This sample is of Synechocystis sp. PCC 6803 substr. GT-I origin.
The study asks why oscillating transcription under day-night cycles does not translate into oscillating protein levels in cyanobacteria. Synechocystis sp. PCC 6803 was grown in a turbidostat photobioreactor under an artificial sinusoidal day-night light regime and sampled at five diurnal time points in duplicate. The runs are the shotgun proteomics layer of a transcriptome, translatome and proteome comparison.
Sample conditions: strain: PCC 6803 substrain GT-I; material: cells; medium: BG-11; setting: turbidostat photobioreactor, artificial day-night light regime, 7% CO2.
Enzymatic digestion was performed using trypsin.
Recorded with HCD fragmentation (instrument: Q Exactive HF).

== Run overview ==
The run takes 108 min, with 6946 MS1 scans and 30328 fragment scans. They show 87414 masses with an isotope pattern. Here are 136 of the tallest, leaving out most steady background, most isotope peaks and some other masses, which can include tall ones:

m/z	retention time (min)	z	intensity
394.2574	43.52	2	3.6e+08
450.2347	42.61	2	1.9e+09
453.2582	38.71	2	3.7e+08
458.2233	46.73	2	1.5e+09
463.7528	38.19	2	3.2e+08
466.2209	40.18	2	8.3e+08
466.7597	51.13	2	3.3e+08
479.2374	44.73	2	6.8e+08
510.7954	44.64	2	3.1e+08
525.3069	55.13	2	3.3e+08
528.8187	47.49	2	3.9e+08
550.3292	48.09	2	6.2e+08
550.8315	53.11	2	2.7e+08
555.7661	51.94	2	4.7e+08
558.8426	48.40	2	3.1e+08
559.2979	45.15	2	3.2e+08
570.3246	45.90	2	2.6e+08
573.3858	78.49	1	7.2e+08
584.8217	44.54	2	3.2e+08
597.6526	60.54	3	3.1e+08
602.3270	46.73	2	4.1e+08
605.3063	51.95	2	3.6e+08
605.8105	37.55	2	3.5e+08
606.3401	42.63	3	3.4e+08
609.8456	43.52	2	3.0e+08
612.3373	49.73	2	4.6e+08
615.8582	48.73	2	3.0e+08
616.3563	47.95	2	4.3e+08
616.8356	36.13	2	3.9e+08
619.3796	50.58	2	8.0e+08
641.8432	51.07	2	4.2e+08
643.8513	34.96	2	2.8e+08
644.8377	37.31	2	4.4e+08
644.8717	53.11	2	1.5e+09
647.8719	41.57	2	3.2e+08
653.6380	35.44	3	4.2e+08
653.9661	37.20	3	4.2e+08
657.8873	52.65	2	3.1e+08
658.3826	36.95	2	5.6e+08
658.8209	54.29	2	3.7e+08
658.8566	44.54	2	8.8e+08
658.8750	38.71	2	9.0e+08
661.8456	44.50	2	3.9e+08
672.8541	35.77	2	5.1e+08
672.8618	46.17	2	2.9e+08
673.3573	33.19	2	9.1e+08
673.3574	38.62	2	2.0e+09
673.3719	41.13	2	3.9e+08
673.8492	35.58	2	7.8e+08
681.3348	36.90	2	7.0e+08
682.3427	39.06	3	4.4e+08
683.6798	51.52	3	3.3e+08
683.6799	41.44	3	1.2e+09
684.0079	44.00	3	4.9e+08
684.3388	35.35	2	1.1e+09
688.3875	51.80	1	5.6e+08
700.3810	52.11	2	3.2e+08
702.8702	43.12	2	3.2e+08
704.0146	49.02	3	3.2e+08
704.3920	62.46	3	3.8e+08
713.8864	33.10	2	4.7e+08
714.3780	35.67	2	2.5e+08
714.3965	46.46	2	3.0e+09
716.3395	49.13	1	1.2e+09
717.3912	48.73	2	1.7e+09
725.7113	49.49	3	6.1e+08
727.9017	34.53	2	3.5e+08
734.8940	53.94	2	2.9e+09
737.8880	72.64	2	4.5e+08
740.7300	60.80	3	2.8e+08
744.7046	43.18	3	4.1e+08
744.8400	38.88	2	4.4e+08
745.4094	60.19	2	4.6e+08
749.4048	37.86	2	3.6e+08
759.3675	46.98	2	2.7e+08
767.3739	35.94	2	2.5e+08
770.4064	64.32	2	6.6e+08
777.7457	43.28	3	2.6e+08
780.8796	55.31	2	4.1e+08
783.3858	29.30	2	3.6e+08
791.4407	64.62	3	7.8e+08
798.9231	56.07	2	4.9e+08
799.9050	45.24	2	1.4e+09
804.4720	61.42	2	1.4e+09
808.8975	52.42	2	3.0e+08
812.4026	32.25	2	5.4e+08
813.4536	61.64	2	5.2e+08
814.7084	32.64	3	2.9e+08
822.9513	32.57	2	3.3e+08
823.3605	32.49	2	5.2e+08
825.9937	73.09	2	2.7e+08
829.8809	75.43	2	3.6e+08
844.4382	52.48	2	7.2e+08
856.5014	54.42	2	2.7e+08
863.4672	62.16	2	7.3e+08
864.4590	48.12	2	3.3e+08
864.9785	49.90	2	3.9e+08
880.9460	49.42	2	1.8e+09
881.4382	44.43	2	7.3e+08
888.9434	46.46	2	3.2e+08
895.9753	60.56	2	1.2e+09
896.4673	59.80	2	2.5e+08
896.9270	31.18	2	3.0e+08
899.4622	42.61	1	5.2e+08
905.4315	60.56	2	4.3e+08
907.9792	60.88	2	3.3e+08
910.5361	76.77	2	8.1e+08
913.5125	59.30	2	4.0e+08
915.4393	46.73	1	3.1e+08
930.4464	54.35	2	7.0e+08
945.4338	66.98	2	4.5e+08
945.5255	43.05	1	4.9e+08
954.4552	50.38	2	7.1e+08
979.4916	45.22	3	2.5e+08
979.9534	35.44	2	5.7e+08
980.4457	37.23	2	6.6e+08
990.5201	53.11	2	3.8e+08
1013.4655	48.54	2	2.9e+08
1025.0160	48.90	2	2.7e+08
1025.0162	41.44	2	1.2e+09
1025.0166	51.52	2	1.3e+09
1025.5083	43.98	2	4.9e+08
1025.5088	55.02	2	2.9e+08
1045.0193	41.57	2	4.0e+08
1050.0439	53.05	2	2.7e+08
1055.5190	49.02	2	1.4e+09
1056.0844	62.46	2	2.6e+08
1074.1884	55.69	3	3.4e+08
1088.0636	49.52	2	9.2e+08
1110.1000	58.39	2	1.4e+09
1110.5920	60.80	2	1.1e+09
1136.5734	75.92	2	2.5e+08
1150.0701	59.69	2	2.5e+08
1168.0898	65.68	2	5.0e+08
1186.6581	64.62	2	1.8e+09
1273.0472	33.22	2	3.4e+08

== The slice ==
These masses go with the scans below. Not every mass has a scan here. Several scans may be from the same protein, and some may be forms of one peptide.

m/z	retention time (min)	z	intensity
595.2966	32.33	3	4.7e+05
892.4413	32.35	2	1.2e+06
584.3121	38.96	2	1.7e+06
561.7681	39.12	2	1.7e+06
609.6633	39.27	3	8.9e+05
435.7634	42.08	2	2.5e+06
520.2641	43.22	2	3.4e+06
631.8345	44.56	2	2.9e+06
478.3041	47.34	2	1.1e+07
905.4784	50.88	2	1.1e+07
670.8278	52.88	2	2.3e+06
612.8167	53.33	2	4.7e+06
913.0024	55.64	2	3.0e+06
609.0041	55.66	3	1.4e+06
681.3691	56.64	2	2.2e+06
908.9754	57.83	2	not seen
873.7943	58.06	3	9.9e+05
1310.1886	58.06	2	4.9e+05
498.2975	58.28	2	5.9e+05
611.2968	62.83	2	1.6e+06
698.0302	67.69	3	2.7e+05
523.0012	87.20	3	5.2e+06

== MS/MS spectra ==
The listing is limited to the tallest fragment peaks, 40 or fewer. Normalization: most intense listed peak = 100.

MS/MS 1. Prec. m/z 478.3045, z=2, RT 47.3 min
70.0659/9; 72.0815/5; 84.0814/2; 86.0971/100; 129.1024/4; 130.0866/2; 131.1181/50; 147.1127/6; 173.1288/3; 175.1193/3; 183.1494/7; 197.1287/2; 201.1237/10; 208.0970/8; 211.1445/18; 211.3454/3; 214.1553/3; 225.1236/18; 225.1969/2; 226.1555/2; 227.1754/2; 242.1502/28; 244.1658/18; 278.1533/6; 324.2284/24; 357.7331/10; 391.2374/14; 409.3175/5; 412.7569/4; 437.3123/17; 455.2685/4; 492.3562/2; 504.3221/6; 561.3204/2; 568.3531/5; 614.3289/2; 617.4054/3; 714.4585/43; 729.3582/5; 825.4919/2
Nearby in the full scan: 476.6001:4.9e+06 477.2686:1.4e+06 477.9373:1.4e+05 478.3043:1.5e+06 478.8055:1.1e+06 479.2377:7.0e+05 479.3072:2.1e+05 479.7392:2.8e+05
Peak identities: imm. P (70.0659) | imm. K-NH3 (84.0814) | imm. L/I (86.0971) | y1-H2O (129.1024) | y1-NH3 (130.0866) | y1 (147.1127) | internal PL-CO (183.1494) | internal PL (211.1445) | a2 (214.1553) | b2-NH3 (225.1236) | internal LI (227.1754) | b2 (242.1502) | y2 (278.1533) | internal PLI (324.2284) | y6^2 (357.7331) | y3 (391.2374) | internal PLIL (437.3123) | y4 (504.3221) | internal PLILM (568.3531) | y5 (617.4054) | y6 (714.4585) | y7-NH3 (825.4919)
Putative peptide: LQPLILMK [very strong, 99%]
From: Slr1276 protein (slr1276, P74188)

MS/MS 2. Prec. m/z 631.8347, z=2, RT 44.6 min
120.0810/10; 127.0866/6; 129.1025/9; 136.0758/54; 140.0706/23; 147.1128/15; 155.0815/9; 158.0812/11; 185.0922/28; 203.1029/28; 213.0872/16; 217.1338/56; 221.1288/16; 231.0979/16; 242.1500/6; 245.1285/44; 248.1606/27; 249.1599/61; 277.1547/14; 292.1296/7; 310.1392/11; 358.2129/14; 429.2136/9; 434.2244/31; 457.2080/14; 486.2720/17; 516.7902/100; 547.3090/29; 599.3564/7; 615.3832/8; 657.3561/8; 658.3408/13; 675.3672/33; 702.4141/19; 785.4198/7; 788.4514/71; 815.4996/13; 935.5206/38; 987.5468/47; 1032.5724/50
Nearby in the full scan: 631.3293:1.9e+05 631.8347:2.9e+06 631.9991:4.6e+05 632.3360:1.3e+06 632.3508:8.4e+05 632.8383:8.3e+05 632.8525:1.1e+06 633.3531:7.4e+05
Peak identities: imm. F (120.0810) | y1-H2O (129.1025) | y1 (147.1128) | a2 (203.1029) | b2-H2O (213.0872) | internal PF-CO (217.1338) | b2 (231.0979) | internal LQ (242.1500) | internal PF (245.1285) | y2 (248.1606) | b3-H2O (310.1392) | internal PFL (358.2129) | y4 (434.2244) | b4-H2O (457.2080) | internal PFLQ (486.2720) | y9^2 (516.7902) | y5 (547.3090) | internal PFLQI (599.3564) | y6-H2O (657.3561) | y6-NH3 (658.3408) | y6 (675.3672) | y7 (788.4514) | y8 (935.5206) | y9 (1032.5724)
Putative peptide: ETPFLQIGETK [very strong, 99%]
From: Sll0069 protein (sll0069, Q55137)

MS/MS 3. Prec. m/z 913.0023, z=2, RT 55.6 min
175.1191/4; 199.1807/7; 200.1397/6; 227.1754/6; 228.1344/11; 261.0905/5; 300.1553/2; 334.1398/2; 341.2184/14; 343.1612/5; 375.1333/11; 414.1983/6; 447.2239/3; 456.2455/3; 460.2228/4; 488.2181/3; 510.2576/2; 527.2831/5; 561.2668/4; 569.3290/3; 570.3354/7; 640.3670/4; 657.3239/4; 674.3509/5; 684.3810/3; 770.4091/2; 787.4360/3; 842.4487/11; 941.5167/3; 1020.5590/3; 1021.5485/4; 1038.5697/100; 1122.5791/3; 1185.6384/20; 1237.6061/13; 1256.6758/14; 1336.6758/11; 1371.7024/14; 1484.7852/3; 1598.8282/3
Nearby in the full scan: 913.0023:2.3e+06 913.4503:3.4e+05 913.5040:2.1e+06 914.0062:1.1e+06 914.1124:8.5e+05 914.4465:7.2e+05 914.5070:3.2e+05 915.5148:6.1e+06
Peak identities: y1 (175.1191) | a2 (199.1807) | internal IN-CO (200.1397) | b2 (227.1754) | internal IN (228.1344) | internal LDA (300.1553) | internal DAF (334.1398) | b3 (341.2184) | internal NLD (343.1612) | internal NLDA (414.1983) | internal LDAF (447.2239) | internal INLD (456.2455) | b5 (569.3290) | y5 (570.3354) | b6 (640.3670) | y6 (684.3810) | b7-NH3 (770.4091) | b7 (787.4360) | y8 (842.4487) | y9 (941.5167) | y10-H2O (1020.5590) | y10-NH3 (1021.5485) | y10 (1038.5697) | y11 (1185.6384) | y12 (1256.6758) | y13 (1371.7024) | y14 (1484.7852) | y15 (1598.8282)
Putative peptide: LINLDAFPVGTNPANIR [very strong, 99%]
From: Glucosylglycerol-phosphate synthase (ggpS, P74258)

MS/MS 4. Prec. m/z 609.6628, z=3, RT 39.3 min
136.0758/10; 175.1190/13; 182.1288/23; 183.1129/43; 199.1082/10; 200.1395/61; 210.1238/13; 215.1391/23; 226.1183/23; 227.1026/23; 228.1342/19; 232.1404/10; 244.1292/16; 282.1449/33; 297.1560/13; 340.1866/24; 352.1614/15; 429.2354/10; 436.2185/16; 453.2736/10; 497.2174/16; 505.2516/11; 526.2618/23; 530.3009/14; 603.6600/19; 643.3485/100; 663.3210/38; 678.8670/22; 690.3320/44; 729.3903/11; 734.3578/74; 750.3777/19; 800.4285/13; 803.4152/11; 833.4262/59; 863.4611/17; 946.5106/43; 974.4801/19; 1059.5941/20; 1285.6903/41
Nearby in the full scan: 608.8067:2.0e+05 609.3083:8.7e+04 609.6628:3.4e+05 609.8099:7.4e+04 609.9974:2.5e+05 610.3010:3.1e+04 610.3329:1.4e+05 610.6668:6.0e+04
Peak identities: imm. Y (136.0758) | y1 (175.1190) | internal PE-CO (199.1082) | a2 (200.1395) | b2-H2O (210.1238) | internal AAT-H2O (226.1183) | internal PE (227.1026) | b2 (228.1342) | internal AAT (244.1292) | b3-NH3 (282.1449) | internal PEL (340.1866) | internal PELL (453.2736) | y4 (526.2618) | y9^2 (530.3009) | p-H2O^3 (603.6600) | y11^2 (643.3485) | y5 (663.3210) | y12^2 (678.8670) | y13^2 (729.3903) | y6 (734.3578) | b8-H2O (750.3777) | y15^2 (800.4285) | y7 (833.4262) | b9-H2O (863.4611) | y8 (946.5106) | y9 (1059.5941) | y11 (1285.6903)
Putative peptide: QVAATAPELLVAHSYTR [very strong, 99%]
From: Heme oxygenase 1 (pbsA1, P72849)

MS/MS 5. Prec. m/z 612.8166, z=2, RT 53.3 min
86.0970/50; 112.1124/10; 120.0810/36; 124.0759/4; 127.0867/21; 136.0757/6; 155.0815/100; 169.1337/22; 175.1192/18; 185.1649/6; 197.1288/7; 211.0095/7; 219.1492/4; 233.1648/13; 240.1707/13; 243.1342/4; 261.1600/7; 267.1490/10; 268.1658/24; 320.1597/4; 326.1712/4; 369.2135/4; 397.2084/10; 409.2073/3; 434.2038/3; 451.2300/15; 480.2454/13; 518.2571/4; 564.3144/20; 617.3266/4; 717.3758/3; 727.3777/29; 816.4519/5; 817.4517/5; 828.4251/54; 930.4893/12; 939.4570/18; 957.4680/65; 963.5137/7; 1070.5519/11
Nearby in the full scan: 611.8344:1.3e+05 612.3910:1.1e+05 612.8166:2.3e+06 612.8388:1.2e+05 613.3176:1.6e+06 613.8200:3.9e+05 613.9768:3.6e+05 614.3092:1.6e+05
Peak identities: imm. L/I (86.0970) | imm. F (120.0810) | y1 (175.1192) | a2 (267.1490) | y8 (930.4893)
Putative peptide: FFDADVLIER [weak, 60%] / none of these [weak, 40%]
From: Shikimate kinase (aroK, P72796), if the peptide is right

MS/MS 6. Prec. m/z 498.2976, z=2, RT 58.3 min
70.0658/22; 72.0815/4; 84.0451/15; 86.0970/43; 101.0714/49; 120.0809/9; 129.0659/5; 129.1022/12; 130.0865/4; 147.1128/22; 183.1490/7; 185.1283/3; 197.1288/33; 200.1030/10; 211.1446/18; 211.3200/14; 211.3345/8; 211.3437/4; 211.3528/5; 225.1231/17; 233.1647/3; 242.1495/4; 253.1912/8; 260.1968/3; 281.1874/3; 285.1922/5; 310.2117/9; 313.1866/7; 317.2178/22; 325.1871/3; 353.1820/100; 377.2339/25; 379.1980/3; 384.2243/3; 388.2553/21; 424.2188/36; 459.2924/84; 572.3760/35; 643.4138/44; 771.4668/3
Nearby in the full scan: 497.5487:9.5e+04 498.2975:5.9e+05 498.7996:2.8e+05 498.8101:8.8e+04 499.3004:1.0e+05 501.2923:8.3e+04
Peak identities: a1 (84.0451) | imm. L/I (86.0970) | imm. Q (101.0714) | internal AG (129.0659) | y1-H2O (129.1022) | y1-NH3 (130.0865) | y1 (147.1128) | internal AI (185.1283) | a2 (197.1288) | internal QA (200.1030) | b2 (225.1231) | internal LQ (242.1495) | y2 (260.1968) | internal LQA (313.1866) | y3 (317.2178) | a3 (325.1871) | b3 (353.1820) | internal QAIA (384.2243) | y4 (388.2553) | b4 (424.2188) | y5 (459.2924) | y6 (572.3760) | y7 (643.4138) | y8 (771.4668)
Putative peptide: [Gln->pyro-Glu]-QLQAIAAGLK [very strong, 99%]
From: Probable septum site-determining protein MinC (minC, Q55901)

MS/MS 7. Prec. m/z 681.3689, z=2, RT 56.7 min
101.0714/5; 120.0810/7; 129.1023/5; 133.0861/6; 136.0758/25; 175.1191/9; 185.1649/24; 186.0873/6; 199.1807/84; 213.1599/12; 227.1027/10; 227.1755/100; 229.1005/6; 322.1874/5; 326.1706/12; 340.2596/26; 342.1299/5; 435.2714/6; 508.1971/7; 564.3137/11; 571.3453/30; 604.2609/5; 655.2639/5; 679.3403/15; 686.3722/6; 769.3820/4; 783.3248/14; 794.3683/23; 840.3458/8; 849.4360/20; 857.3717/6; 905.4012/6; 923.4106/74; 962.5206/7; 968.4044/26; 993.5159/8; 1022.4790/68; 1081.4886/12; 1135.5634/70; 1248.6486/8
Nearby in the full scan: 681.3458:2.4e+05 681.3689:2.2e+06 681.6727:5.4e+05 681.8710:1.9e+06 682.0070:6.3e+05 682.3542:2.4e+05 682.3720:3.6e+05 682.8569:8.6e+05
Peak identities: imm. F (120.0810) | y1 (175.1191) | internal LV-CO (185.1649) | a2 (199.1807) | internal LV (213.1599) | b2 (227.1755) | y2 (322.1874) | b3 (340.2596) | y3 (435.2714) | y4 (564.3137) | y5 (679.3403) | y6 (794.3683) | y7-H2O (905.4012) | y7 (923.4106) | y8 (1022.4790) | y9 (1135.5634) | y10 (1248.6486)
Putative peptide: ILLVEDDELFR [very strong, 99%]
From: NarL subfamily (sll1592, P73864)

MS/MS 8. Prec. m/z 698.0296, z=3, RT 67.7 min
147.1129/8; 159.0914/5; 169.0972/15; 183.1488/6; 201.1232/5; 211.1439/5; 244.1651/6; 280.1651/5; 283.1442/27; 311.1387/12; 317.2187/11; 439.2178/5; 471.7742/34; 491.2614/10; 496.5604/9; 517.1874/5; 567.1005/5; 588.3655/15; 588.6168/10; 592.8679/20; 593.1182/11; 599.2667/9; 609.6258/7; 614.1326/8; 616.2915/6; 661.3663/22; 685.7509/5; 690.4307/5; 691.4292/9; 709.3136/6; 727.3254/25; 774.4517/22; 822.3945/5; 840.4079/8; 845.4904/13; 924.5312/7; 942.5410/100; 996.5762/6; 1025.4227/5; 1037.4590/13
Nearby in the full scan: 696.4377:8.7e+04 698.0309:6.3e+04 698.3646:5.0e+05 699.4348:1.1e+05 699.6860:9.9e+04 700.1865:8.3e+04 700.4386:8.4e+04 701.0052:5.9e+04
Peak identities: y1 (147.1129) | imm. W (159.0914) | internal PA (169.0972) | internal PL-CO (183.1488) | internal LS (201.1232) | internal PL (211.1439) | a2 (283.1442) | b2 (311.1387) | y9^2 (471.7742) | y4 (491.2614) | internal PLSN[Deamidated]GE (599.2667) | y6 (661.3663) | y7 (774.4517) | y8 (845.4904) | y9-H2O (924.5312) | y9 (942.5410) | b9 (1037.4590)
Putative peptide: YFPLSN[Deamidated]GEQIPALGLGTWK [moderate, 80%] / none of these [very weak, 20%]
From: Aldo/keto reductase slr0942 (slr0942, P74308), if the peptide is right

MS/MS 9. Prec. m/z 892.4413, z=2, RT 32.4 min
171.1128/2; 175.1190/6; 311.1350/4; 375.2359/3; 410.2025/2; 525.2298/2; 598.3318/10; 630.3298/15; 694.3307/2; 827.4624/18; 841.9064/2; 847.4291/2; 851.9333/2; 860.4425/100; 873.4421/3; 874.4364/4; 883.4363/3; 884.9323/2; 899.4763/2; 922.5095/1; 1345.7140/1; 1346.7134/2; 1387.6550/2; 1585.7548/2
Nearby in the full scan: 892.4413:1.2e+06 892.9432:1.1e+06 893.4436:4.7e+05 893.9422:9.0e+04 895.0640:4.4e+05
Peak identities: y1 (175.1190) | b3 (311.1350) | b4 (410.2025) | b5 (525.2298) | y10-CH4SO^2 (598.3318) | y10^2 (630.3298) | p-CH4SO^2 (860.4425) | p-H2O^2 (883.4363) | y7-NH3 (899.4763)
Putative peptide: [Gln->pyro-Glu]-QAQVDQQSPEVLM[Oxidation]RR [strong, 90%]
From: Slr1276 protein (slr1276, P74188)

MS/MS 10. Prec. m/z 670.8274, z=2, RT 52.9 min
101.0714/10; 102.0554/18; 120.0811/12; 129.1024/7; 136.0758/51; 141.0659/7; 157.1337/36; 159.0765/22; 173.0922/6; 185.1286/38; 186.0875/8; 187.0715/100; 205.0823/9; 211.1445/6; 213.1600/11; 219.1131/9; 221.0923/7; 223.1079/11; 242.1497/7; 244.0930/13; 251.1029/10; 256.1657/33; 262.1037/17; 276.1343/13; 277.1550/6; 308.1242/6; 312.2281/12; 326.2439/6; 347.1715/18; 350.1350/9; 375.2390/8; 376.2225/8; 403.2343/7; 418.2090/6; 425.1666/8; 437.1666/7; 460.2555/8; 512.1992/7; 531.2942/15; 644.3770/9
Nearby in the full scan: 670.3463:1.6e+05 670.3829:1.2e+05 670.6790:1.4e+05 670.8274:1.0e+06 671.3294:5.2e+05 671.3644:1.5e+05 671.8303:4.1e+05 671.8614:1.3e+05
Peak identities: imm. Q (101.0714) | imm. E (102.0554) | imm. F (120.0811) | imm. Y (136.0758) | a2 (157.1337) | b2 (185.1286) | internal GQ (186.0875) | y2-H2O (187.0715) | y2 (205.0823) | internal AF (219.1131) | internal YG (221.0923) | internal SY-CO (223.1079) | internal QL (242.1497) | y3-H2O (244.0930) | internal SY (251.1029) | b3 (256.1657) | y3 (262.1037) | internal FQ (276.1343) | internal SYG (308.1242) | internal AFQ (347.1715) | internal YGE (350.1350) | a4 (375.2390) | b4 (403.2343) | y4 (425.1666) | internal SYGE (437.1666) | internal IAFQ (460.2555) | y5 (512.1992) | b5 (531.2942) | b6 (644.3770)
Putative peptide: AIAFQLGQSYGEG [very strong, 99%]
From: Uncharacterized SufE-like protein slr1419 (slr1419, P74523)

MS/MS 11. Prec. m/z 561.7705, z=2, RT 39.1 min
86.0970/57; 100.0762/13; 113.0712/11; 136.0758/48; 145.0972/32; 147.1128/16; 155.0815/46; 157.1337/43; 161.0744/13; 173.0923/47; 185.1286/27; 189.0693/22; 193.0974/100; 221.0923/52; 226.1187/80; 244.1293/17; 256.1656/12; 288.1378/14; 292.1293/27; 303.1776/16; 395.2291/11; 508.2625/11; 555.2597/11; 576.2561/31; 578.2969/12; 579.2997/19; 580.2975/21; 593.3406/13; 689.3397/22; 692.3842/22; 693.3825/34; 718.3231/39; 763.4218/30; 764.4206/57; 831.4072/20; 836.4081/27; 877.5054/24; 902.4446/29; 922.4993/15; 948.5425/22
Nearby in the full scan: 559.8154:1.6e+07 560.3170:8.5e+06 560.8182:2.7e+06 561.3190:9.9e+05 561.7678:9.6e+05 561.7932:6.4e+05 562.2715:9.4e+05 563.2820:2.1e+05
Peak identities: imm. L/I (86.0970) | imm. Y (136.0758) | y1 (147.1128) | a2 (193.0974) | b2 (221.0923) | b3 (292.1293) | y3 (395.2291) | y4 (555.2597) | y5 (718.3231) | y6 (831.4072) | y7 (902.4446)
Putative peptide: GYAIYC[Carbamidomethyl]TFK [very strong, 99%]
From: Slr0699 protein (slr0699, Q55961)

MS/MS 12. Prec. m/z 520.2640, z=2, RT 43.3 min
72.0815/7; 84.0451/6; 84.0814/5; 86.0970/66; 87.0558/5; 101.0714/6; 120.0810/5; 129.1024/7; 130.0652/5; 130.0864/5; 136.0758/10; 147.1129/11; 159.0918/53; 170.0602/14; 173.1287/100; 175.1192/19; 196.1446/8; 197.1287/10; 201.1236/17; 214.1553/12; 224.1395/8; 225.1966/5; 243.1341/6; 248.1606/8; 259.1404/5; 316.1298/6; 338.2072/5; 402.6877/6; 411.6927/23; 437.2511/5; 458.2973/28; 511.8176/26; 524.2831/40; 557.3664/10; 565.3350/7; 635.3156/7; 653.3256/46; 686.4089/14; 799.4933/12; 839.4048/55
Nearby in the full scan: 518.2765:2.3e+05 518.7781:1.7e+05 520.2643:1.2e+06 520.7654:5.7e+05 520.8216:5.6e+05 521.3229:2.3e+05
Peak identities: imm. V (72.0815) | imm. E-H2O (84.0451) | imm. L/I (86.0970) | imm. Y (136.0758) | imm. W (159.0918) | a2 (173.1287) | y1 (175.1192) | b2 (201.1236) | internal WE (316.1298) | y6-NH3^2 (411.6927) | y3 (437.2511) | y4 (524.2831) | y5-H2O (635.3156) | y5 (653.3256) | y6 (839.4048)
Putative peptide: SLWESYVR [very strong, 99%]
From: Sll0069 protein (sll0069, Q55137)
Probably mixed in: QLIEVPLTK (2+), giving y1 (147.1129) | y2 (248.1606) | y4 (458.2973) | y5 (557.3664) | y6 (686.4089) | y7 (799.4933)

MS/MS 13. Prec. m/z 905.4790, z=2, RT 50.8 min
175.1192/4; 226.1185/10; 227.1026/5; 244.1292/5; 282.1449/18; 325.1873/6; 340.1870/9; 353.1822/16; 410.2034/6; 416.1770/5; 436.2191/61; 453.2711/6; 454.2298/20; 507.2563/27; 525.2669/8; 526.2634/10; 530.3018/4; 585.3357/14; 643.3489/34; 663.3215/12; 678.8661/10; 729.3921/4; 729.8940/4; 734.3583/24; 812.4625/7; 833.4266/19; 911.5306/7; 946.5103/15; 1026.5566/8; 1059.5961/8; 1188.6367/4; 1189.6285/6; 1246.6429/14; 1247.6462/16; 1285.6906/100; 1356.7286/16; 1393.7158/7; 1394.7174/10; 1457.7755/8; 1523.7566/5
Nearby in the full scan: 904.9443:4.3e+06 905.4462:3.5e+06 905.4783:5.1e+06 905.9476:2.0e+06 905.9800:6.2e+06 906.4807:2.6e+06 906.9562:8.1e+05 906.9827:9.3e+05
Relative to scan 4, this peptide measures about 17.02 Da lighter. Recurring here: scan 4's y7, y8, y9, y9^2, y11, y11^2, y12^2 and y13^2.
Peak identities: y1 (175.1192) | internal AAT-H2O (226.1185) | internal PE (227.1026) | internal AAT (244.1292) | b3 (282.1449) | a4 (325.1873) | internal PEL (340.1870) | b4 (353.1822) | b5-H2O (436.2191) | internal PELL (453.2711) | b5 (454.2298) | b6-H2O (507.2563) | b6 (525.2669) | y4 (526.2634) | y9^2 (530.3018) | y11^2 (643.3489) | y5 (663.3215) | y12^2 (678.8661) | y13^2 (729.3921) | y13^2 isotope (729.8940) | y6 (734.3583) | y7 (833.4266) | y8 (946.5103) | y9 (1059.5961) | y10 (1188.6367) | y11 (1285.6906) | y12 (1356.7286) | y13 (1457.7755)
Putative peptide: [Gln->pyro-Glu]-QVAATAPELLVAHSYTR [very strong, 99%]
From: Heme oxygenase 1 (pbsA1, P72849)
Probably mixed in: ASQEFGYDVNLPEIAR (2+), giving b4 (416.1770) | y5 (585.3357) | y7 (812.4625) | y8 (911.5306) | y9 (1026.5566) | y10 (1189.6285) | y11 (1246.6429) | y12 (1393.7158)

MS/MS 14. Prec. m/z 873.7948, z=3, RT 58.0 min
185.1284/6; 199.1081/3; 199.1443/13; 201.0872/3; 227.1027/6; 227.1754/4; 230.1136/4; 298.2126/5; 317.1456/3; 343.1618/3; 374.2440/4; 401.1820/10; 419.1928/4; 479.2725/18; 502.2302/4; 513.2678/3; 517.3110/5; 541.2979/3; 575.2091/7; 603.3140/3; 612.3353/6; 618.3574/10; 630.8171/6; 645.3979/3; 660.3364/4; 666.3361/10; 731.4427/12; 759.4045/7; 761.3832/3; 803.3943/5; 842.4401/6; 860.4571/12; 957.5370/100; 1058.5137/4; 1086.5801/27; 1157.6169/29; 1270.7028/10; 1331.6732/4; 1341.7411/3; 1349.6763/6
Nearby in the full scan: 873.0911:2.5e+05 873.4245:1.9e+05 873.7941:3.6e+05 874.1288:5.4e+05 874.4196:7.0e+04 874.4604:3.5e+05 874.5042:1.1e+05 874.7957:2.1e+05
Peak identities: internal AL (185.1284) | internal TP (199.1081) | b2 (199.1443) | internal AE (201.0872) | internal EP (227.1027) | internal TQ (230.1136) | b3 (298.2126) | internal VDQ (343.1618) | internal TPYG (419.1928) | y8^2 (479.2725) | y4 (517.3110) | b5 (541.2979) | internal PYGTAL (603.3140) | b6 (612.3353) | y5 (618.3574) | y6 (731.4427) | b7 (759.4045) | b8-H2O (842.4401) | b8 (860.4571) | y8 (957.5370) | y9 (1086.5801) | y10 (1157.6169) | y11 (1270.7028) | b13-H2O (1331.6732) | y12 (1341.7411) | b13 (1349.6763)
Putative peptide: VVVDQAFTPYGTALAEPELTTQLR [very strong, 99%]
From: Glucosylglycerol-phosphate synthase (ggpS, P74258)

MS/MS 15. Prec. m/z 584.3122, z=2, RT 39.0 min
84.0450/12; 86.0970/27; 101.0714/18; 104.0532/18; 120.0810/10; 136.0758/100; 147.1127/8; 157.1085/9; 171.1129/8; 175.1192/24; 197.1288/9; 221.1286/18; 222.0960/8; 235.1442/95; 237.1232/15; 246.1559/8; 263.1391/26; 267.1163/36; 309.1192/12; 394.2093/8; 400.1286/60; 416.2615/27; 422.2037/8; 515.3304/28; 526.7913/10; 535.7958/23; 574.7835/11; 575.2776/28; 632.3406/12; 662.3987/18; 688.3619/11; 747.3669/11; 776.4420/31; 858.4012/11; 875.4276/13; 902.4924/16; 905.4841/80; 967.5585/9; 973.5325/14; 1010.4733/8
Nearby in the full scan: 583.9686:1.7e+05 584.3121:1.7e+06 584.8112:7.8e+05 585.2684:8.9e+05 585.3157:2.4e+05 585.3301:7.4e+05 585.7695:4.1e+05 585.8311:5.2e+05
Peak identities: imm. E-H2O (84.0450) | imm. F (120.0810) | imm. Y (136.0758) | y1-H2O (157.1085) | internal VA (171.1129) | y1 (175.1192) | a2 (235.1442) | y2 (246.1559) | b2 (263.1391) | y4 (416.2615) | y5 (515.3304) | y6 (662.3987) | y7 (776.4420) | y8 (905.4841)
Putative peptide: YVENFVAVAR [very strong, 99%]
From: Glucosylglycerol-phosphate synthase (ggpS, P74258)

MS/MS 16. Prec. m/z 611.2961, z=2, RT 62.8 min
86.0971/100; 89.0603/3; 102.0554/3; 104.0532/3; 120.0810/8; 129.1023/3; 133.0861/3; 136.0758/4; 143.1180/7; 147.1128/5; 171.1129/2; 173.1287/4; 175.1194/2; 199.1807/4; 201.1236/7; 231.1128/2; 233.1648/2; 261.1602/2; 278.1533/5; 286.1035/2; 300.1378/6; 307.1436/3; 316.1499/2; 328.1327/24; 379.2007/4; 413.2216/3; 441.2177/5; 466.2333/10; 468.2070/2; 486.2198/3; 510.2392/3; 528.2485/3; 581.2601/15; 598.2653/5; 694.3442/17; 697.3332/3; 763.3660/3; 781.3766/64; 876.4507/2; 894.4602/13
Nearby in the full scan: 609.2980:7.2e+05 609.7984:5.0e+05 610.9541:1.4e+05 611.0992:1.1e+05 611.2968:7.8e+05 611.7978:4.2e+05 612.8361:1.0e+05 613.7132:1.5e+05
Peak identities: imm. L/I (86.0971) | imm. M (104.0532) | y1-H2O (129.1023) | y1 (147.1128) | internal LS-CO (173.1287) | internal LS (201.1236) | y2 (278.1533) | a3 (300.1378) | internal SID (316.1499) | b3 (328.1327) | y3 (379.2007) | a4 (413.2216) | b4 (441.2177) | y4 (466.2333) | b5-H2O (510.2392) | b5 (528.2485) | y5 (581.2601) | y6 (694.3442) | y7-H2O (763.3660) | y7 (781.3766) | y8-H2O (876.4507) | y8 (894.4602)
Putative peptide: C[Pyro-carbamidomethyl]ALLSIDSTMK [moderate, 70%] / none of these [very weak, 30%]
From: Sll0069 protein (sll0069, Q55137), if the peptide is right

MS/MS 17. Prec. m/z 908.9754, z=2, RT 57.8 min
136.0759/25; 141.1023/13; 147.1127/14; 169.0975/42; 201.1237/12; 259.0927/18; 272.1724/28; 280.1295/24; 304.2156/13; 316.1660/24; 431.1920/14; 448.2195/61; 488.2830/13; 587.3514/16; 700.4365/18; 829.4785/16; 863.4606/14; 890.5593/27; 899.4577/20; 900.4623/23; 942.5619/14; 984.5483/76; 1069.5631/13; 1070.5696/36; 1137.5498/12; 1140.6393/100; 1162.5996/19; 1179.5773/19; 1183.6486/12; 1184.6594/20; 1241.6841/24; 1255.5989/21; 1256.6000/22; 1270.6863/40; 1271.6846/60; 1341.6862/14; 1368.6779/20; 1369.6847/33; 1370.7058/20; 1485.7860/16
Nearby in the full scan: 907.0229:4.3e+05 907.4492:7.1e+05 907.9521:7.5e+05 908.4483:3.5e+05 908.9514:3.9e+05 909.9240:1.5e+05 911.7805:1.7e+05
Peak identities: b2 (259.0927) | p-NH3^2 (900.4623) | y10 (1140.6393) | y11 (1241.6841) | b11-NH3 (1255.5989) | b11-NH3 isotope (1256.6000)
Putative peptide: EEIGFTPEQLQAVISR [weak, 60%] / none of these [weak, 40%]
From: Slr0031 protein (slr0031, Q55449), if the peptide is right

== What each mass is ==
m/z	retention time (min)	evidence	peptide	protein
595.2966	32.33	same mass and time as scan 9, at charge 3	[Gln->pyro-Glu]-QAQVDQQSPEVLM[Oxidation]RR	Slr1276 protein (P74188)
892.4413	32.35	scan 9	[Gln->pyro-Glu]-QAQVDQQSPEVLM[Oxidation]RR	Slr1276 protein (P74188)
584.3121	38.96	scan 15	YVENFVAVAR	ggpS
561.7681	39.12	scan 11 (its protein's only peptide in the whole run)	GYAIYC[Carbamidomethyl]TFK	Slr0699 protein (Q55961) (rests on one peptide)
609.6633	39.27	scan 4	QVAATAPELLVAHSYTR	pbsA1
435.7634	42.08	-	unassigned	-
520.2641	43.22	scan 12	SLWESYVR	Sll0069 protein (Q55137)
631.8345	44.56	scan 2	ETPFLQIGETK	Sll0069 protein (Q55137)
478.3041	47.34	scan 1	LQPLILMK	Slr1276 protein (P74188)
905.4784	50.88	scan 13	[Gln->pyro-Glu]-QVAATAPELLVAHSYTR	pbsA1
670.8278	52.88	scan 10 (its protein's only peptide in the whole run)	AIAFQLGQSYGEG	slr1419 (rests on one peptide)
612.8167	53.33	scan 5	FFDADVLIER (uncertain)	aroK, if the peptide is right
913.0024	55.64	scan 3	LINLDAFPVGTNPANIR	ggpS
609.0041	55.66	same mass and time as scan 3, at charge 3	LINLDAFPVGTNPANIR	ggpS
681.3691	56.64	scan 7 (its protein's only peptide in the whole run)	ILLVEDDELFR	NarL subfamily (P73864) (rests on one peptide)
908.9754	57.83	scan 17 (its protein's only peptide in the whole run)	EEIGFTPEQLQAVISR (uncertain)	Slr0031 protein (Q55449), if the peptide is right (rests on one peptide)
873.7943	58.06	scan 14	VVVDQAFTPYGTALAEPELTTQLR	ggpS
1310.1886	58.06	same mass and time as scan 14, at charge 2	VVVDQAFTPYGTALAEPELTTQLR	ggpS
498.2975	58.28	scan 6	[Gln->pyro-Glu]-QLQAIAAGLK	minC
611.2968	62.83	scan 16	C[Pyro-carbamidomethyl]ALLSIDSTMK (uncertain)	Sll0069 protein (Q55137), if the peptide is right
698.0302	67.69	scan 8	YFPLSN[Deamidated]GEQIPALGLGTWK (uncertain)	slr0942, if the peptide is right
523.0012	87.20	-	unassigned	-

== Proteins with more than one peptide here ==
- Scans 1 and 9: 2 peptides of Slr1276 protein (slr1276, P74188). These scans cover residues 76-90 and 187-194 of its 275 residues.
- Scans 2 and 12: 2 peptides of Sll0069 protein (sll0069, Q55137). These scans cover residues 143-153 and 224-231 of its 256 residues. Scan 16 may belong here too.
- Scans 3, 14 and 15: 3 peptides of Glucosylglycerol-phosphate synthase (ggpS, P74258). These scans cover residues 206-215, 226-249 and 254-270 of its 499 residues.